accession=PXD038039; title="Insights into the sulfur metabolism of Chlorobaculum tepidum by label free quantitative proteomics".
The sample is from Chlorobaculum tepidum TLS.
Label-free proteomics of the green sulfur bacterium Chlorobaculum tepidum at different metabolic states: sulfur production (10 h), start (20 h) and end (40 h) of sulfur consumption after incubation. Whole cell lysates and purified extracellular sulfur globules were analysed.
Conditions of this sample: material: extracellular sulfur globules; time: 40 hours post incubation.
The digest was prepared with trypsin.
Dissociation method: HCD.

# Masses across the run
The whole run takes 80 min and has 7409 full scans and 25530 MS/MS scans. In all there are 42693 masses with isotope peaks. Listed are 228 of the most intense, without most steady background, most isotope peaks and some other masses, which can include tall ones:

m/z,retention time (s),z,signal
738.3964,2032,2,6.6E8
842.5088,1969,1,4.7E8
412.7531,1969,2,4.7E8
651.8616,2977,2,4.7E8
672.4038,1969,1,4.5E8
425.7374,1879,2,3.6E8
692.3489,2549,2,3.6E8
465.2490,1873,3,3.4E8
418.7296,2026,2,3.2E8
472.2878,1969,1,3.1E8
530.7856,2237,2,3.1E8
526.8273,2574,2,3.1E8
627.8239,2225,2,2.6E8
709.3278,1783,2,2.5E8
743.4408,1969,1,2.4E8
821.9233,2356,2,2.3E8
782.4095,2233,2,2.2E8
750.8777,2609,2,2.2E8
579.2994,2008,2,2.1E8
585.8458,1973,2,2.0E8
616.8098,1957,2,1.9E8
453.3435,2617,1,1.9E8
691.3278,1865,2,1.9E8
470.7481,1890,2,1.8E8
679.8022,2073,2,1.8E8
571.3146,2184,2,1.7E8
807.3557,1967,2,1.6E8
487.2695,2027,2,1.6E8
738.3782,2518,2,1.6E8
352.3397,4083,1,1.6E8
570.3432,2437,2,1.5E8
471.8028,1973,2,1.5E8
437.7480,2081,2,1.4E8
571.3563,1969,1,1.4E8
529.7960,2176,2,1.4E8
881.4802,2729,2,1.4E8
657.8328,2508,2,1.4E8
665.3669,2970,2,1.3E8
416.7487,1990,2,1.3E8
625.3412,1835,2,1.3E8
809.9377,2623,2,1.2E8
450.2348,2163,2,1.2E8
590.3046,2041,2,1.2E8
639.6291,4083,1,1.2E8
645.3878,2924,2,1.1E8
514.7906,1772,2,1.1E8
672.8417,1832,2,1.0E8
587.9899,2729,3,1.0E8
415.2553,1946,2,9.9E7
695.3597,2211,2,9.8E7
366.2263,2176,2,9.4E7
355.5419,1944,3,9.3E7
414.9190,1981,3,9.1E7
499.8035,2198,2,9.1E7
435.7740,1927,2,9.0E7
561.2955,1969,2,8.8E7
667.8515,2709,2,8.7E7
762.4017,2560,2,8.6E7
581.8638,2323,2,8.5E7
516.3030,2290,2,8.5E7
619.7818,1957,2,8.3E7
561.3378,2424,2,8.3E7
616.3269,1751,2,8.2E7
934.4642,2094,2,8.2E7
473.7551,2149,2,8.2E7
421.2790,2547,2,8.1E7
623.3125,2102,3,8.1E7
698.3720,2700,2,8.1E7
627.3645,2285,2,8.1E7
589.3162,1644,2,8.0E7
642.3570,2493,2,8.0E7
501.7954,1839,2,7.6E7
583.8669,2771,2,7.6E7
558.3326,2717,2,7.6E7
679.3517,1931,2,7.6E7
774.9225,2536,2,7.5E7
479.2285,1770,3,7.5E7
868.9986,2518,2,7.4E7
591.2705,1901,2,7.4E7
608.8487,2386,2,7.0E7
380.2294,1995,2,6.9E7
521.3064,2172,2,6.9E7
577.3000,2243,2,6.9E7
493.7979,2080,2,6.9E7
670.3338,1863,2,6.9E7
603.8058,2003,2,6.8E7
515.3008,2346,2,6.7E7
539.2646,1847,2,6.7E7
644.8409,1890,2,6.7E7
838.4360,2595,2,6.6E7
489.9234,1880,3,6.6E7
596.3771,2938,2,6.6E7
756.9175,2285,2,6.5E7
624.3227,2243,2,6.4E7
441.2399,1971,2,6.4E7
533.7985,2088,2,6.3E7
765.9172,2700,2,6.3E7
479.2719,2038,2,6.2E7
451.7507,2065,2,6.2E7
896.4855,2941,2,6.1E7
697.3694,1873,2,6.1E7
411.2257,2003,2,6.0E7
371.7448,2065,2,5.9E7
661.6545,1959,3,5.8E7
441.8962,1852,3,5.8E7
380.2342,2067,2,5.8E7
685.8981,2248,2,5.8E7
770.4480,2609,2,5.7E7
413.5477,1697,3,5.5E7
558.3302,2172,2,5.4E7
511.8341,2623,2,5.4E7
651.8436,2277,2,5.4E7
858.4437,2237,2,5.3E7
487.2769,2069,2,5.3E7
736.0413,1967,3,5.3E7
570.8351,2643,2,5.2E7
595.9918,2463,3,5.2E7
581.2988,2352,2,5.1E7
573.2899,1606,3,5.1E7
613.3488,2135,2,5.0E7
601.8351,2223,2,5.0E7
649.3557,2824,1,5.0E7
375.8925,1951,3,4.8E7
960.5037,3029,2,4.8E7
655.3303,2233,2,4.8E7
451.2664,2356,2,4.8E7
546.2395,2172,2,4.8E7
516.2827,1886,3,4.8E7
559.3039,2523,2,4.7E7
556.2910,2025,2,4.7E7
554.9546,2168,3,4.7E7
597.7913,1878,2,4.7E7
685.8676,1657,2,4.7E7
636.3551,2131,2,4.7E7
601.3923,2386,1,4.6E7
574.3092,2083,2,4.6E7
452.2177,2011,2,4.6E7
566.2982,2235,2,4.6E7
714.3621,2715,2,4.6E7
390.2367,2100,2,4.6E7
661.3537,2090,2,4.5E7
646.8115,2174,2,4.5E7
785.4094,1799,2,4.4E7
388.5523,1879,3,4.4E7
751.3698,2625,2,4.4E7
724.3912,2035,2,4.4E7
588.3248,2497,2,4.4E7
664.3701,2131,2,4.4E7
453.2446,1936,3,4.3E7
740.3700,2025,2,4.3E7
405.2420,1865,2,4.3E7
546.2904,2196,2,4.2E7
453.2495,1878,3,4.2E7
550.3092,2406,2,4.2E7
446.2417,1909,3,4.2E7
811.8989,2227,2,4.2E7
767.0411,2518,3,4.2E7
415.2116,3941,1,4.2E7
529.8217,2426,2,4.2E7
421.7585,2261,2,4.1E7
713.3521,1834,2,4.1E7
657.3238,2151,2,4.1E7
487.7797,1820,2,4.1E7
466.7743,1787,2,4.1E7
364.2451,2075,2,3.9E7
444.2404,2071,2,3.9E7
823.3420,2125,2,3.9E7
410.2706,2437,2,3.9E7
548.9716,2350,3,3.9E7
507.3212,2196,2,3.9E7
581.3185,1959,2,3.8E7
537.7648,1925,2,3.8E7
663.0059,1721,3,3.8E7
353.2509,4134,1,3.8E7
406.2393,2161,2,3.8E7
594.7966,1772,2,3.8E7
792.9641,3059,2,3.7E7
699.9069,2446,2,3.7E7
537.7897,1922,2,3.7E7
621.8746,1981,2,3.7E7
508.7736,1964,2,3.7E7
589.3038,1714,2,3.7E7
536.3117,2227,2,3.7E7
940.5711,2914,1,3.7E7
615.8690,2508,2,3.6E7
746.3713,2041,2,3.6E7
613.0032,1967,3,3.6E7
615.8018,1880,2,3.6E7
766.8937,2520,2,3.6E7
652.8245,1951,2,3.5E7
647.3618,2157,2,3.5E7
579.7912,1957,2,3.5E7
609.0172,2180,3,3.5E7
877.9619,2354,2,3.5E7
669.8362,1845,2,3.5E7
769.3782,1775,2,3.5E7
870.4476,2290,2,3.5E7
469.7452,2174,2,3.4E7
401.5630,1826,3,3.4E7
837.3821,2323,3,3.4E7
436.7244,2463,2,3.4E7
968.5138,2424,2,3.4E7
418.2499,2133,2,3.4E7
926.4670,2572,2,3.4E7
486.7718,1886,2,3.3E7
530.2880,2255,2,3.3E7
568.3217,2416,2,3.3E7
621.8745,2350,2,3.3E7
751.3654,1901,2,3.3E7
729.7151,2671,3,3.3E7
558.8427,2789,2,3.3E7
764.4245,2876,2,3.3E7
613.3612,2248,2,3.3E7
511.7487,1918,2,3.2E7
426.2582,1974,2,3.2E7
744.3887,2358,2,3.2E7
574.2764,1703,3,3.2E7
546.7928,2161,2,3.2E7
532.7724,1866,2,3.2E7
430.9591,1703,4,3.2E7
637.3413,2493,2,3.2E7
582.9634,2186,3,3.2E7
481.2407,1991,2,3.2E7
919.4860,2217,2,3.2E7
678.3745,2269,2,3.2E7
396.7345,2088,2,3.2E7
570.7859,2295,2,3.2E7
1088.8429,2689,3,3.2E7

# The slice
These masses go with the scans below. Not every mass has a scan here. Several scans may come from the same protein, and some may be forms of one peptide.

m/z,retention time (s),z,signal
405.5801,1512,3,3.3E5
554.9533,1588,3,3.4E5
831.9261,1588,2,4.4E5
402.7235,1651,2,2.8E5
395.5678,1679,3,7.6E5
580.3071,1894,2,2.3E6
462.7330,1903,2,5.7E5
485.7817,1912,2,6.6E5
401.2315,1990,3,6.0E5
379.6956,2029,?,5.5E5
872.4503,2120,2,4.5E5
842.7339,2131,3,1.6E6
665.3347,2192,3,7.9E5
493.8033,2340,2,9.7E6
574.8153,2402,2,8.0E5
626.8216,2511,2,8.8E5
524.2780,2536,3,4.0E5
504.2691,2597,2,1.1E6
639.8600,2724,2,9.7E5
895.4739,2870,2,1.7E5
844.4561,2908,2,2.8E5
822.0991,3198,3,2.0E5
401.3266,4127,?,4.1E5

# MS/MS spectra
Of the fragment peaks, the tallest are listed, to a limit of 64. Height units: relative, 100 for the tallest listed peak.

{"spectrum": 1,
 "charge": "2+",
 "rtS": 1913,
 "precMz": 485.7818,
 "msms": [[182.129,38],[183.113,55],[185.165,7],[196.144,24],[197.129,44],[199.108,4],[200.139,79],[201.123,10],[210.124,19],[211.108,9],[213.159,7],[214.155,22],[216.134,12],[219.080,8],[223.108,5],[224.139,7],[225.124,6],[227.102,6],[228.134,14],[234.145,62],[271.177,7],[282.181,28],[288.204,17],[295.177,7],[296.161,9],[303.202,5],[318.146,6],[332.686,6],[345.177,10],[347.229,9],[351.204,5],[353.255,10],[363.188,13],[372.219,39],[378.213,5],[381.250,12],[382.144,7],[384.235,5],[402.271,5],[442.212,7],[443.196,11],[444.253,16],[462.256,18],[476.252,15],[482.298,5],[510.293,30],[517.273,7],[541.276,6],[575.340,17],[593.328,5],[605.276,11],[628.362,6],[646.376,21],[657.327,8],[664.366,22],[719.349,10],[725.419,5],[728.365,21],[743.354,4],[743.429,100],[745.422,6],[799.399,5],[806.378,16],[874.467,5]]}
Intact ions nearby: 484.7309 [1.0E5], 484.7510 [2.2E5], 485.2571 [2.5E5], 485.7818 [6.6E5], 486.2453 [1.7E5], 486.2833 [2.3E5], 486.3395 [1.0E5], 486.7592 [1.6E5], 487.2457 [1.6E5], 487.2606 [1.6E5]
Matched peaks:
y2 +SK 234.145
y3 +E 363.188
y4 +V 462.256
y5 +L 575.340
y6 +A 646.376
y7 +P 743.429
y7++ 372.219
b2 +QV 228.134
y2-H2O 216.134
y3-H2O 345.177
y6-H2O 628.362
y7-H2O 725.419
b2-H2O 210.124
b2-NH3 211.108
b4-H2O 378.213
a2 200.139
LV-CO internal 185.165
VP internal 197.129
LV internal 213.159
PAL internal 282.181
VPAL internal 381.250
First choice: QVPALVESK [99%]
Source protein: Zinc protease, putative (CT0704, Q8KEI5)
Apparently also in the isolation window: QIAM[+15.9949]YLSK, 2+, precursor 485.26. Ions: y3 347.229, y4 510.293, y5 657.327, y6 728.365

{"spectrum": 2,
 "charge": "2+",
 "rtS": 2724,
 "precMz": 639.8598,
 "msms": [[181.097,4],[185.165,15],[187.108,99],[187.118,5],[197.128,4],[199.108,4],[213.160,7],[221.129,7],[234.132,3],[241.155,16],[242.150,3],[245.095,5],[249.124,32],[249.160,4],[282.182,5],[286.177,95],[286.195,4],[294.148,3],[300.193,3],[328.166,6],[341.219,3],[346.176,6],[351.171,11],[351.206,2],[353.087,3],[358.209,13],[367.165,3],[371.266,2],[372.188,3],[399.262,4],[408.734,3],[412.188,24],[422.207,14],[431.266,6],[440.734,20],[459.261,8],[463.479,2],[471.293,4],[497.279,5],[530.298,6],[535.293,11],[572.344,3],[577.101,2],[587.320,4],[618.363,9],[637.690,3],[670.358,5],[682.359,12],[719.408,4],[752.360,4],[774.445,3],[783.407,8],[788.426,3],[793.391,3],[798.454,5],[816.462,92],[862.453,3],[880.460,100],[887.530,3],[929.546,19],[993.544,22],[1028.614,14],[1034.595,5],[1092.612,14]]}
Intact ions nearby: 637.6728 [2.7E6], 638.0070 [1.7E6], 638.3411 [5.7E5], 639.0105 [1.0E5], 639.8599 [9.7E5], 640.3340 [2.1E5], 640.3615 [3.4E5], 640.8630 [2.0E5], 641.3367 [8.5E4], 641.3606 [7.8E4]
Matched peaks:
y2 +M[+15.9949]K 294.148
y3 +G 351.171
y4 +A 422.207
y5 +L 535.293
y6 +F 682.359
y7 +T 783.407
y8 +P 880.460
y8++ 440.734
y9 +L 993.544
y9++ 497.279
y10 +V 1092.612
b2 +SV 187.108
b3 +V 286.177
b4 +L 399.262
y4-CH4SO 358.209
y5-CH4SO 471.293
y6-CH4SO 618.363
y7-CH4SO 719.408
y8-CH4SO 816.462
y8-H2O 862.453
y8-CH4SO++ 408.734
y9-CH4SO 929.546
y10-CH4SO 1028.614
a4 371.266
PT-H2O internal 181.097
VL-CO internal 185.165
PT internal 199.108
VL internal 213.160
TF-CO internal 221.129
LAG internal 242.150
TF internal 249.124
PTF-H2O internal 328.166
PTF internal 346.176
LPTF internal 459.261
PTFLA internal 530.298
PTFLAG internal 587.320
First choice: SVVLPTFLAGM[+15.9949]K [99%]
Source protein: arsenite-transporting ATPase (CT0116, Q8KG52)

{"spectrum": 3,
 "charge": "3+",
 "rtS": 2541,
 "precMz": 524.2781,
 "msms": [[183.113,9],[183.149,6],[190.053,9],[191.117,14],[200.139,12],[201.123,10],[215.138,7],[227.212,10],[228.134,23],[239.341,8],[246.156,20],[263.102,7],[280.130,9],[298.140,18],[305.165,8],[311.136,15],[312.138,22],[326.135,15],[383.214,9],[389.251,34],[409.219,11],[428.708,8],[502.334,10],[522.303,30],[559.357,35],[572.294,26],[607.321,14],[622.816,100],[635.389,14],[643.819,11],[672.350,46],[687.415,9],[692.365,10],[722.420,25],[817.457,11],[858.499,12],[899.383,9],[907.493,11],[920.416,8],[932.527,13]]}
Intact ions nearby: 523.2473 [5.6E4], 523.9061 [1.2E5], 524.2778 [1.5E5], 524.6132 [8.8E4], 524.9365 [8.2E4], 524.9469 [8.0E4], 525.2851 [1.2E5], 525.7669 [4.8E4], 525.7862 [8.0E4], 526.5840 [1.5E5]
Matched peaks: no assignments
First choice: unknown

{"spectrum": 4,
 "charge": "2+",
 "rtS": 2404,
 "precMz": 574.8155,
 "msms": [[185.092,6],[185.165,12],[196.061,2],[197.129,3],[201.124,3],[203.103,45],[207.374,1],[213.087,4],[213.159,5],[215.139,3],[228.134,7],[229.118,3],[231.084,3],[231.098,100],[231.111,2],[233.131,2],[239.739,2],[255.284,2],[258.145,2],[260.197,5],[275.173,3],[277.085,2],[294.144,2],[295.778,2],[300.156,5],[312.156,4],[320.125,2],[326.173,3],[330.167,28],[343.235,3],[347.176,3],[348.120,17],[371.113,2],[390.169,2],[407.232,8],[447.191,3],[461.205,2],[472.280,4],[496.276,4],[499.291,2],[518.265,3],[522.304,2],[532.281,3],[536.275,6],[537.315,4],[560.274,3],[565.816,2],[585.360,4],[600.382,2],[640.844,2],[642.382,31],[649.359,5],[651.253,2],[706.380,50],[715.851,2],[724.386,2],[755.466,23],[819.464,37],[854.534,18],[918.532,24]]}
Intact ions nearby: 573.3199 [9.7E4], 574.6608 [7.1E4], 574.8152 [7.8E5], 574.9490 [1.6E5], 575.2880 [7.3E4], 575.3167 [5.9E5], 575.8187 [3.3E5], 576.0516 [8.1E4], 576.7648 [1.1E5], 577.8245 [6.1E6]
Matched peaks:
y2 +LK 260.197
y3 +M[+15.9949] 407.232
y4 +E 536.275
y5 +L 649.359
y6 +G 706.380
y7 +L 819.464
y8 +V 918.532
b2 +TE 231.098
b3 +V 330.167
y3-CH4SO 343.235
y4-CH4SO 472.280
y4-H2O 518.265
y5-CH4SO 585.360
y6-CH4SO 642.382
y7-CH4SO 755.466
y8-CH4SO 854.534
b2-H2O 213.087
b3-H2O 312.156
b7-H2O 724.386
a2 203.103
VL-CO internal 185.165
EV-CO internal 201.124
VL internal 213.159
EV internal 229.118
EM[+15.9949] internal 277.085
GLE internal 300.156
LEM[+15.9949] internal 390.169
GLEM[+15.9949] internal 447.191
First choice: TEVLGLEM[+15.9949]LK [99%]
Source protein: arsenite-transporting ATPase (CT0116, Q8KG52)

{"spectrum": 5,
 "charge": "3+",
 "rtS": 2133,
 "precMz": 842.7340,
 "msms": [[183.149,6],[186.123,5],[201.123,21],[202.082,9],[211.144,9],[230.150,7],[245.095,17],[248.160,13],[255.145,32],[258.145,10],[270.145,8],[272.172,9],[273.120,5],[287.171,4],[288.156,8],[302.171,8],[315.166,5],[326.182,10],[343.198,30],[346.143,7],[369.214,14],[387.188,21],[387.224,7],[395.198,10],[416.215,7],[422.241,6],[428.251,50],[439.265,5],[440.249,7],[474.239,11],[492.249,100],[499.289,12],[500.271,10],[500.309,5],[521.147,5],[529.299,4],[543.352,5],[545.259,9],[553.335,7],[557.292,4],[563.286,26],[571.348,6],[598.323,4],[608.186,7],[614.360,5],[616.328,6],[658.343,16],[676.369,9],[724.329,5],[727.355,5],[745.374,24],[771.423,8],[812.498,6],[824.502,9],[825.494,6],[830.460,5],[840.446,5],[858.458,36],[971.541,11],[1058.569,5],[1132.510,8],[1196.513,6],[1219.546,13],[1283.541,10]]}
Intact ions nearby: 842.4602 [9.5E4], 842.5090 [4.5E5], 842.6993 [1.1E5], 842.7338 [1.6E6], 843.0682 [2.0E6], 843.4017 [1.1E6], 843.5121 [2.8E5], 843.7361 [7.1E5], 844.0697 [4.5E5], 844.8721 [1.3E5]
Matched peaks: no assignments
First choice: unassigned

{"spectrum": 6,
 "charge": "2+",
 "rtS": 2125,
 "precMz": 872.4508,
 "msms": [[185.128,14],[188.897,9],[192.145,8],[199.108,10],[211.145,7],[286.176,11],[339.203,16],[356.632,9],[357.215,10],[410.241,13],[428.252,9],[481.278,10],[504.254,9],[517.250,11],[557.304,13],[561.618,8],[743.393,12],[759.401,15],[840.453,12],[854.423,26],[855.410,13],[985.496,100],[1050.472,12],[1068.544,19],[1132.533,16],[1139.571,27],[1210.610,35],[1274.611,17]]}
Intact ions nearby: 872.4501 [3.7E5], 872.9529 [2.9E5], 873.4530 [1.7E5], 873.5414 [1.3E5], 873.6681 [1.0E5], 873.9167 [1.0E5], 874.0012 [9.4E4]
Matched peaks:
y5 557.304
y10 1132.533
y12 +AA 1274.611
b2 +LA 185.128
b4 +AT 357.215
b8 759.401
b10 +PE 985.496
y11-CH4SO 1139.571
y12-CH4SO 1210.610
b4-H2O 339.203
b11-H2O 1068.544
precursor-CH4SO++ 840.453
TP internal 199.108
ATL internal 286.176
First choice: LAATLAAM[+15.9949]PETTPVADR [90%]
Source protein: DUF123 domain-containing protein (CT0201, Q8KFW9)

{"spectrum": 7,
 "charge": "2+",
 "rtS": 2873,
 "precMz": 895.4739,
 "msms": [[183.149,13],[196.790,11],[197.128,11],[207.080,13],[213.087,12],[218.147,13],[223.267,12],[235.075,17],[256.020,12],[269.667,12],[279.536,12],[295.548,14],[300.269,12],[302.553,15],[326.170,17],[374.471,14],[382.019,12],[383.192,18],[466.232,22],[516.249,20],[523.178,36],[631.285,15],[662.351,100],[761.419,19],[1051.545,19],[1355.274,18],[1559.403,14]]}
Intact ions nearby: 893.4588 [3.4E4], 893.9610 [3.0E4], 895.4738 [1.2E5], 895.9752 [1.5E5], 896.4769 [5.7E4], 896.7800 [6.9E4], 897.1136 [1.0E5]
Matched peaks:
y4 466.232
y6 +PV 662.351
y7 +V 761.419
b2 +M[+15.9949]S 235.075
a2 207.080
PVE internal 326.170
PVEG internal 383.192
First choice: M[+15.9949]SPVEGLTVVVPVGFDK [90%]
Source protein: Zinc protease, putative (CT0704, Q8KEI5)

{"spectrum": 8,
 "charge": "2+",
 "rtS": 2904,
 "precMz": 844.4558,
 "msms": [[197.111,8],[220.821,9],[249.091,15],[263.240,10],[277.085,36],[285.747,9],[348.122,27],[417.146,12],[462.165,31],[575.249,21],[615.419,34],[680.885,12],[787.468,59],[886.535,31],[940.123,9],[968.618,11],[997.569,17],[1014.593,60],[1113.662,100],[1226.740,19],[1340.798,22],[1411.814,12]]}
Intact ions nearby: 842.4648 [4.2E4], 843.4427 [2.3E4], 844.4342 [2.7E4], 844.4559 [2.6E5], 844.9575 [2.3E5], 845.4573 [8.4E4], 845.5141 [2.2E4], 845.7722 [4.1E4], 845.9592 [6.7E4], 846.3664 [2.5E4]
Matched peaks:
y5 615.419
y7 +GD 787.468
y8 +V 886.535
y9 +Q 1014.593
y10 +V 1113.662
y11 +I 1226.740
y12 +N 1340.798
y13 +A 1411.814
b2 +M[+15.9949]E 277.085
b3 +A 348.122
b4 +N 462.165
b5 +I 575.249
y9-NH3 997.569
a2 249.091
First choice: M[+15.9949]EANIVQVGDLLTIR [99%]
Source protein: arsenite-transporting ATPase (CT0116, Q8KG52)

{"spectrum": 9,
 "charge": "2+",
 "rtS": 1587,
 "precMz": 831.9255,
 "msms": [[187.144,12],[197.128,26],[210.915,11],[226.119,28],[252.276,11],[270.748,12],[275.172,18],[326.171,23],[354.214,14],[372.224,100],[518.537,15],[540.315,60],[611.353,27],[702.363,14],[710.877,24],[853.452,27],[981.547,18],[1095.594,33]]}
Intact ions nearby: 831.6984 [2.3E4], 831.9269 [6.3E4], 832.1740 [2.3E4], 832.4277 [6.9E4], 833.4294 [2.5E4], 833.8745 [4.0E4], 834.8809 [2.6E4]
Matched peaks:
y3 +GAK 275.172
y4 +P 372.224
y6 +PA 540.315
y7 +A 611.353
y9 +NQ 853.452
y10 +K 981.547
y11 +N 1095.594
y14++ +PVE 710.877
y4-H2O 354.214
y14-NH3++ 702.363
PV internal 197.128
APG internal 226.119
EPV internal 326.171
First choice: [+42.0106]-AEPVENKNQAPAPGAK [99%]
Source protein: Photosystem P840 reaction center iron-sulfur protein (pscB, Q8KAY1)

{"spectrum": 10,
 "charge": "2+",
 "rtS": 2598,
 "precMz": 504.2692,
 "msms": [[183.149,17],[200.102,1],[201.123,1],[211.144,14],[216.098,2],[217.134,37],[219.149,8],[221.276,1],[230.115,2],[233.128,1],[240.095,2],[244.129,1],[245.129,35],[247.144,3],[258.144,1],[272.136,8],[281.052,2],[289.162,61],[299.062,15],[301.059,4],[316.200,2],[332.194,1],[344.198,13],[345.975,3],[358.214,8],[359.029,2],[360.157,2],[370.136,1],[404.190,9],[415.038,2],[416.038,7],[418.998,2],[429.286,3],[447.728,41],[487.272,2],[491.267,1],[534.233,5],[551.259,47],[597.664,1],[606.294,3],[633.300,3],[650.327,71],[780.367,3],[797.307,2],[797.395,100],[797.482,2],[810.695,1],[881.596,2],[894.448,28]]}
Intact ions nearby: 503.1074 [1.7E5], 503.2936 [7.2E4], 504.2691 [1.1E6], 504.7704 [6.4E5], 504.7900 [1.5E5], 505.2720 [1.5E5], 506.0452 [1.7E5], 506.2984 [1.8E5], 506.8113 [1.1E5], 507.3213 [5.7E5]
Matched peaks:
y2 +NR 289.162
y3 +D 404.190
y4 +F 551.259
y5 +V 650.327
y6 +F 797.395
y7 +P 894.448
y7++ 447.728
b2 +LP 211.144
b3 +F 358.214
y2-NH3 272.136
y4-NH3 534.233
y5-NH3 633.300
y6-NH3 780.367
a2 183.149
PF-CO internal 217.134
FV-CO internal 219.149
PF internal 245.129
FV internal 247.144
PFV internal 344.198
PFVF internal 491.267
PFVFD internal 606.294
First choice: LPFVFDNR [99%]
Source protein: arsenite-transporting ATPase (CT0116, Q8KG52)

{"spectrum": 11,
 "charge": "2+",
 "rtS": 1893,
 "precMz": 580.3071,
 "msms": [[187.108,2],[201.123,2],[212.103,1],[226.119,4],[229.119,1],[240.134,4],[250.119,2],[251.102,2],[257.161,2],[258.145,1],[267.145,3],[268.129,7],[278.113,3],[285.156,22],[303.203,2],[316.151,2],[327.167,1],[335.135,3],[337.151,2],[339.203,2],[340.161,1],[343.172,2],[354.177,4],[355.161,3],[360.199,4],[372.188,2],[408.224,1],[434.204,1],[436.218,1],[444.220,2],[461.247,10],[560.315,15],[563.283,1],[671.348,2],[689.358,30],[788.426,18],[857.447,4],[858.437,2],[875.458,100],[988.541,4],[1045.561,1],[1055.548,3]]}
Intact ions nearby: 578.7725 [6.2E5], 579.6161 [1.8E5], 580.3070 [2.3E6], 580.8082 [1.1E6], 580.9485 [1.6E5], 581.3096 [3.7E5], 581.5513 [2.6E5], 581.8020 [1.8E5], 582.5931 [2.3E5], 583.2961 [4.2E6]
Matched peaks:
y3 +GQR 360.199
y4 +T 461.247
y5 +V 560.315
y6 +E 689.358
y7 +V 788.426
y8 +S 875.458
y9 +I 988.541
y10 +G 1045.561
b3 +NGI 285.156
b4 +S 372.188
y3-NH3 343.172
y4-NH3 444.220
y6-H2O 671.348
y8-NH3 858.437
b3-H2O 267.145
b3-NH3 268.129
b4-H2O 354.177
b4-NH3 355.161
a3 257.161
SV internal 187.108
IS internal 201.123
VE internal 229.119
GIS-H2O internal 240.134
GIS internal 258.145
SVE internal 316.151
First choice: NGISVEVTGQR [99%]
Source protein: DUF1318 domain-containing protein (CT1722, Q8KBR2)

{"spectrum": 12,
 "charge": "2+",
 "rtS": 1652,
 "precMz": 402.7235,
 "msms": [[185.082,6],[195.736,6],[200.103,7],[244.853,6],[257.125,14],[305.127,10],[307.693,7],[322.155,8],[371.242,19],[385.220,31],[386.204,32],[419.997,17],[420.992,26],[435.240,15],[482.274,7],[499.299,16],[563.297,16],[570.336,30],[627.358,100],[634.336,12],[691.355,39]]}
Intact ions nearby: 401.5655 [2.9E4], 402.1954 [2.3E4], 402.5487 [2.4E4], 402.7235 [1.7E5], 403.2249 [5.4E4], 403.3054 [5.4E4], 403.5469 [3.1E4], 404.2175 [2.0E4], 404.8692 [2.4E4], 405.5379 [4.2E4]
Matched peaks:
y2 +M[+15.9949]R 322.155
y3 +L 435.240
y4 +Q 563.297
y5 +A 634.336
y6 +G 691.355
y2-NH3 305.127
y3-CH4SO 371.242
y4-CH4SO 499.299
y5-CH4SO 570.336
y6-CH4SO 627.358
GAQ internal 257.125
First choice: LGAQLM[+15.9949]R [99%]
Source protein: Zinc protease, putative (CT0704, Q8KEI5)

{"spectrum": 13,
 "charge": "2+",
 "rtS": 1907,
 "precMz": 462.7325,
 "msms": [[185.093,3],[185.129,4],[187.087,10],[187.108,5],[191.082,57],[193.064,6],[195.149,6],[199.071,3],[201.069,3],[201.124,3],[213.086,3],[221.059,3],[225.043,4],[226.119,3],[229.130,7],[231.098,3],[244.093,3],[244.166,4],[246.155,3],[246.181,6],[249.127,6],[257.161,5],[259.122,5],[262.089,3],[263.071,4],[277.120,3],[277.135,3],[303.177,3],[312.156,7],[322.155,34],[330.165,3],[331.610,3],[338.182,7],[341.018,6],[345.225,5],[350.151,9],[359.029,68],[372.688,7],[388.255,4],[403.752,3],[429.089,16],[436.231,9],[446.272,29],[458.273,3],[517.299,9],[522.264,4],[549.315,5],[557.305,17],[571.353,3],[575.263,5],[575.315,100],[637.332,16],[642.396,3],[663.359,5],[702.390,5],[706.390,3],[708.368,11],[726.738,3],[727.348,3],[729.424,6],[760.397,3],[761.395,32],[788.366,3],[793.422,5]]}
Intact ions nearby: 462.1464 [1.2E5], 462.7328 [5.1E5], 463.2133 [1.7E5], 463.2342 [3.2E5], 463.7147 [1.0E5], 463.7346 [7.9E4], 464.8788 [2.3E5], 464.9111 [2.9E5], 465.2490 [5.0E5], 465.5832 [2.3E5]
Matched peaks:
y2 +AR 246.155
y3 +V 345.225
y4 +T 446.272
y5 +E 575.315
y6 +W 761.395
b2 +YW 350.151
y2-NH3 229.130
y5-H2O 557.305
y6-NH3++ 372.688
a2 322.155
ETV-H2O internal 312.156
ETV internal 330.165
First choice: YWETVAR [99%]
Source protein: Zinc protease, putative (CT0704, Q8KEI5)

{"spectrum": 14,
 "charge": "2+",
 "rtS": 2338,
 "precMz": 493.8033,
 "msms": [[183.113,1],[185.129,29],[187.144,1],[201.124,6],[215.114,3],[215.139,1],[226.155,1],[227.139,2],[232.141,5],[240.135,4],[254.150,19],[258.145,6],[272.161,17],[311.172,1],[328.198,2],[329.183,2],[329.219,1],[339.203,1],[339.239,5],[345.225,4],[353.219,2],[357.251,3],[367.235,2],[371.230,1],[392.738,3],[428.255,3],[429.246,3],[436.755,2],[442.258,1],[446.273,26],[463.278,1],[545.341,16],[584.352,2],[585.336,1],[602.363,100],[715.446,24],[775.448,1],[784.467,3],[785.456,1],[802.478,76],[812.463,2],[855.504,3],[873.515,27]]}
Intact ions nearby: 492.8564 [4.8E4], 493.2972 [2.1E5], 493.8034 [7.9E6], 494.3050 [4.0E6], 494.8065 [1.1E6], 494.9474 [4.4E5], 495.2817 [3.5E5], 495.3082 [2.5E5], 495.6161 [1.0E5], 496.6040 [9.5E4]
Matched peaks:
y2 +GR 232.141
y3 +L 345.225
y4 +T 446.273
y5 +V 545.341
y6 +G 602.363
y7 +L 715.446
y8 +S 802.478
y9 +A 873.515
b2 +LA 185.129
b3 +S 272.161
y2-NH3 215.114
y3-NH3 328.198
y4-NH3 429.246
y6-H2O 584.352
y6-NH3 585.336
y8-H2O 784.467
y8-NH3 785.456
y8-H2O++ 392.738
y9-H2O 855.504
b3-H2O 254.150
b4-H2O 367.235
SL-H2O internal 183.113
TL-CO internal 187.144
SL internal 201.124
TL internal 215.139
SLG-H2O internal 240.135
SLG internal 258.145
ASLG internal 329.183
LGVT internal 371.230
First choice: LASLGVTLGR [99%]
Source protein: Photosystem P840 reaction center iron-sulfur protein (pscB, Q8KAY1)

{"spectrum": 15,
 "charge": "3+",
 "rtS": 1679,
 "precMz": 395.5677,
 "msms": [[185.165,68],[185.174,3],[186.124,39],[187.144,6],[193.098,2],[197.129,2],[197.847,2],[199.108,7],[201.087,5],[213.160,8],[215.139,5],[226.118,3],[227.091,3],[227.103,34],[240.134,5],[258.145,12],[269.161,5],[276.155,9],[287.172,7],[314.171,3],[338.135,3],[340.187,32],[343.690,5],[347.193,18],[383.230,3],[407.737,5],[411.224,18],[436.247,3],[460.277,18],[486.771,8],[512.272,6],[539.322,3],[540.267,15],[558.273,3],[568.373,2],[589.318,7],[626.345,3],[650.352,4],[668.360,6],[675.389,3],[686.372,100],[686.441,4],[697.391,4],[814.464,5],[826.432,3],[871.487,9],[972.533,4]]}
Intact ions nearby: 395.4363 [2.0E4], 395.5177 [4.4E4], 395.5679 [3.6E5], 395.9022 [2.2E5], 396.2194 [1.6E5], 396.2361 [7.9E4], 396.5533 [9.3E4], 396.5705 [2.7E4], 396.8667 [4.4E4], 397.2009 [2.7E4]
Matched peaks:
y2 +EK 276.155
y3 +A 347.193
y4 +L 460.277
y5 +E 589.318
y6 +P 686.372
y6++ 343.690
y7 +K 814.464
y7++ 407.737
y8 +G 871.487
y8++ 436.247
y9 +T 972.533
y9++ 486.771
b2 +VI 213.160
y2-H2O 258.145
y6-H2O 668.360
a2 185.165
GK internal 186.124
IT-CO internal 187.144
IT-H2O internal 197.129
PE-CO internal 199.108
AE internal 201.087
IT internal 215.139
PE internal 227.103
TGK-H2O internal 269.161
TGK internal 287.172
ELA internal 314.171
PEL internal 340.187
PELA internal 411.224
PELAE internal 540.267
First choice: VITGKPELAEK [99%]
Source protein: ACT domain-containing protein (CT0111, Q8KG57)

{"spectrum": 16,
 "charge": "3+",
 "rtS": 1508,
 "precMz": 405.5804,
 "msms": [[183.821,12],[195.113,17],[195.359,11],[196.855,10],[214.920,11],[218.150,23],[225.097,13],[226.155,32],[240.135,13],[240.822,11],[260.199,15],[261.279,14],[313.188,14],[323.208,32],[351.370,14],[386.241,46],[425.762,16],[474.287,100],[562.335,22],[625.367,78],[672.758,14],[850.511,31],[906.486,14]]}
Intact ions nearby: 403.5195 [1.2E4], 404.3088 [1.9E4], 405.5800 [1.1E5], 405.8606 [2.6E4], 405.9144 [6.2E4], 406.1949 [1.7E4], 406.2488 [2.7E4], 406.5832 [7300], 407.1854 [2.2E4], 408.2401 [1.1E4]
Matched peaks:
y2 +AK 218.150
y4 +PA 386.241
y7 +PAA 625.367
y7++ 313.188
y9 +PK 850.511
y9++ 425.762
y10++ +P 474.287
PP internal 195.113
PK internal 226.155
PAA internal 240.135
PPK internal 323.208
PPKPAA internal 562.335
First choice: AVPPPKPAAPAAK [90%]
Source protein: Photosystem P840 reaction center iron-sulfur protein (pscB, Q8KAY1)

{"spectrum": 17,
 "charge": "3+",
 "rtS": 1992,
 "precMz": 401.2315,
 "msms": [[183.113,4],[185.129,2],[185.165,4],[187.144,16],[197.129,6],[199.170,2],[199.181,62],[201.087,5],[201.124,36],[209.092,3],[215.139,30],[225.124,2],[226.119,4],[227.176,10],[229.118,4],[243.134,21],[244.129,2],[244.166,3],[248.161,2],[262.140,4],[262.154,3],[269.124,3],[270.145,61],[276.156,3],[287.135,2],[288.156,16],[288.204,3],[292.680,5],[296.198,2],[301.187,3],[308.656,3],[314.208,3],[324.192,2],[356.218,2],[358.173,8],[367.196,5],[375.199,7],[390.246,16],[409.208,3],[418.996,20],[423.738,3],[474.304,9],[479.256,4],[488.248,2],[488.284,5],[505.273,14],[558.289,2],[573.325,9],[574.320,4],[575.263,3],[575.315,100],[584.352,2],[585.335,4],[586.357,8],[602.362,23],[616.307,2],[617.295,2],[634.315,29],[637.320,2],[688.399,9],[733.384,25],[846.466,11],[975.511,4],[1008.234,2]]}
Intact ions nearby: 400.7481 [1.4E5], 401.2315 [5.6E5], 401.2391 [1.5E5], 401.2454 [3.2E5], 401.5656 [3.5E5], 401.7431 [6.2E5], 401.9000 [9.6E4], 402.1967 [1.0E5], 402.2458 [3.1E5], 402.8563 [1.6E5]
Matched peaks:
y2 +SR 262.154
y3 +K 390.246
y4 +D 505.273
y5 +E 634.315
y6 +V 733.384
y6++ 367.196
y7 +L 846.466
y7++ 423.738
y8 +E 975.511
b2 +II 227.176
b3 +E 356.218
y4-NH3 488.248
y5-H2O 616.307
y5-NH3 617.295
y5-H2O++ 308.656
y8-H2O++ 479.256
a2 199.181
First choice: IIELVEDKSR [99%]
Source protein: Probable endonuclease 4 (nfo, Q8KFL0)

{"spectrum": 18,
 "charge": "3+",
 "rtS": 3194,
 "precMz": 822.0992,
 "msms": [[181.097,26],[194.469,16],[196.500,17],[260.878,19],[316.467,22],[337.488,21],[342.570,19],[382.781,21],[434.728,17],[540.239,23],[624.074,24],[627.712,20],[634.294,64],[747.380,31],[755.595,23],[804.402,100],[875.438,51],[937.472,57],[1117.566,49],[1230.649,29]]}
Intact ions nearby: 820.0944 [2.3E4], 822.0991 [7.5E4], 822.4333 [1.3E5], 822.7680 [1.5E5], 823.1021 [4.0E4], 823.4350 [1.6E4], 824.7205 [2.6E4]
Matched peaks:
y5 634.294
y6 +I 747.380
y7 +G 804.402
y8 +A 875.438
y10 +EL 1117.566
y11 +I 1230.649
b11 937.472
PAQGDA internal 540.239
First choice: AAAPAQGDAALPTVIELAGIGESWR [90%]
Source protein: Zinc protease, putative (CT0704, Q8KEI5)

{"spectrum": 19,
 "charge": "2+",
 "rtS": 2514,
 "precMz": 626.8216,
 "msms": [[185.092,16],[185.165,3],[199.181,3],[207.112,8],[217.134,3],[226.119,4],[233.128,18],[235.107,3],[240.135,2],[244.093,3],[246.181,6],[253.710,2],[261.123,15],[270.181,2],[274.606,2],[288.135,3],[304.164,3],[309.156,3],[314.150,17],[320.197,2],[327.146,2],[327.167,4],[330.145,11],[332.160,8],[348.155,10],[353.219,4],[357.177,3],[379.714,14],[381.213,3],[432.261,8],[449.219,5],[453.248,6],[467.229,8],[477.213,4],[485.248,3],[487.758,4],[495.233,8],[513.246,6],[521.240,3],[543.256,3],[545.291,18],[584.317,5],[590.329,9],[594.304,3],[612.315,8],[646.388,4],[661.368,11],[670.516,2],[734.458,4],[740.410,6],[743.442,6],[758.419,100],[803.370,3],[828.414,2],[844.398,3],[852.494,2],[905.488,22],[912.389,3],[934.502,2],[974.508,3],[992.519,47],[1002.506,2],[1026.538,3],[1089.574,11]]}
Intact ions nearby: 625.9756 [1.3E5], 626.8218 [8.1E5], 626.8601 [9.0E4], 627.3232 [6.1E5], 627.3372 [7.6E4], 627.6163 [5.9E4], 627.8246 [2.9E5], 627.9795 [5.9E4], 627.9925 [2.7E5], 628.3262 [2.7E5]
Matched peaks:
y2 +VK 246.181
y3 +W 432.261
y5 +GT 590.329
y6 +A 661.368
y7 +P 758.419
y7++ 379.714
y8 +F 905.488
y8++ 453.248
y9 +S 992.519
y10 +P 1089.574
y10++ 545.291
b2 +YP 261.123
b3 +S 348.155
y7-H2O 740.410
y9-H2O 974.508
y9-H2O++ 487.758
b3-H2O 330.145
b4-H2O 477.213
b8-H2O 803.370
a2 233.128
PS internal 185.092
SF-CO internal 207.112
PAG internal 226.119
SF internal 235.107
TW internal 288.135
PSF-H2O internal 314.150
PAGT internal 327.167
PSF internal 332.160
PAGTW internal 513.246
PAGTWV internal 612.315
First choice: YPSFPAGTWVK [99%]
Source protein: DUF1318 domain-containing protein (CT1722, Q8KBR2)

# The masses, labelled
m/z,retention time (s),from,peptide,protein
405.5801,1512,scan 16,AVPPPKPAAPAAK,pscB
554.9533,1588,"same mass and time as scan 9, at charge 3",[+42.0106]-AEPVENKNQAPAPGAK,pscB
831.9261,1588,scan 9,[+42.0106]-AEPVENKNQAPAPGAK,pscB
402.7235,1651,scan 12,LGAQLM[+15.9949]R,"Zinc protease, putative (Q8KEI5)"
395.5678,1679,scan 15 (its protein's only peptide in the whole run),VITGKPELAEK,ACT domain-containing protein (Q8KG57) (rests on one peptide)
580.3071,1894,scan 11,NGISVEVTGQR,DUF1318 domain-containing protein (Q8KBR2)
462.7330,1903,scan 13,YWETVAR,"Zinc protease, putative (Q8KEI5)"
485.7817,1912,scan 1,QVPALVESK,"Zinc protease, putative (Q8KEI5)"
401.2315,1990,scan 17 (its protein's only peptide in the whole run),IIELVEDKSR,nfo (rests on one peptide)
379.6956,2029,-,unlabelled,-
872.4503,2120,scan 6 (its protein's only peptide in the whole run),LAATLAAM[+15.9949]PETTPVADR,DUF123 domain-containing protein (Q8KFW9) (rests on one peptide)
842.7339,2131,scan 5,unlabelled,-
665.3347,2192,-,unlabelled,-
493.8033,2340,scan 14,LASLGVTLGR,pscB
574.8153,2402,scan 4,TEVLGLEM[+15.9949]LK,arsenite-transporting ATPase (Q8KG52)
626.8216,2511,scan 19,YPSFPAGTWVK,DUF1318 domain-containing protein (Q8KBR2)
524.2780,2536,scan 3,unlabelled,-
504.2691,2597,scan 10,LPFVFDNR,arsenite-transporting ATPase (Q8KG52)
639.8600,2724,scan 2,SVVLPTFLAGM[+15.9949]K,arsenite-transporting ATPase (Q8KG52)
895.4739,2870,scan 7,M[+15.9949]SPVEGLTVVVPVGFDK,"Zinc protease, putative (Q8KEI5)"
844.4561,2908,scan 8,M[+15.9949]EANIVQVGDLLTIR,arsenite-transporting ATPase (Q8KG52)
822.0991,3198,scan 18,AAAPAQGDAALPTVIELAGIGESWR,"Zinc protease, putative (Q8KEI5)"
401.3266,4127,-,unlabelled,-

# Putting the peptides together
- Scans 1, 7, 12, 13 and 18: 5 peptides of Zinc protease, putative (CT0704, Q8KEI5). These scans cover residues 30-46, 48-56, 72-96, 145-151 and 215-221 of its 248 residues.
- Scans 2, 4, 8 and 10: 4 peptides of arsenite-transporting ATPase (CT0116, Q8KG52). These scans cover residues 289-298, 336-358 and 365-376 of its 398 residues.
- Scans 9, 14 and 16: 3 peptides of Photosystem P840 reaction center iron-sulfur protein (pscB, Q8KAY1). These scans cover residues 2-17, 63-72 and 88-100 of its 231 residues.
- Scans 11 and 19: 2 peptides of DUF1318 domain-containing protein (CT1722, Q8KBR2). These scans cover residues 84-94 and 100-110 of its 118 residues.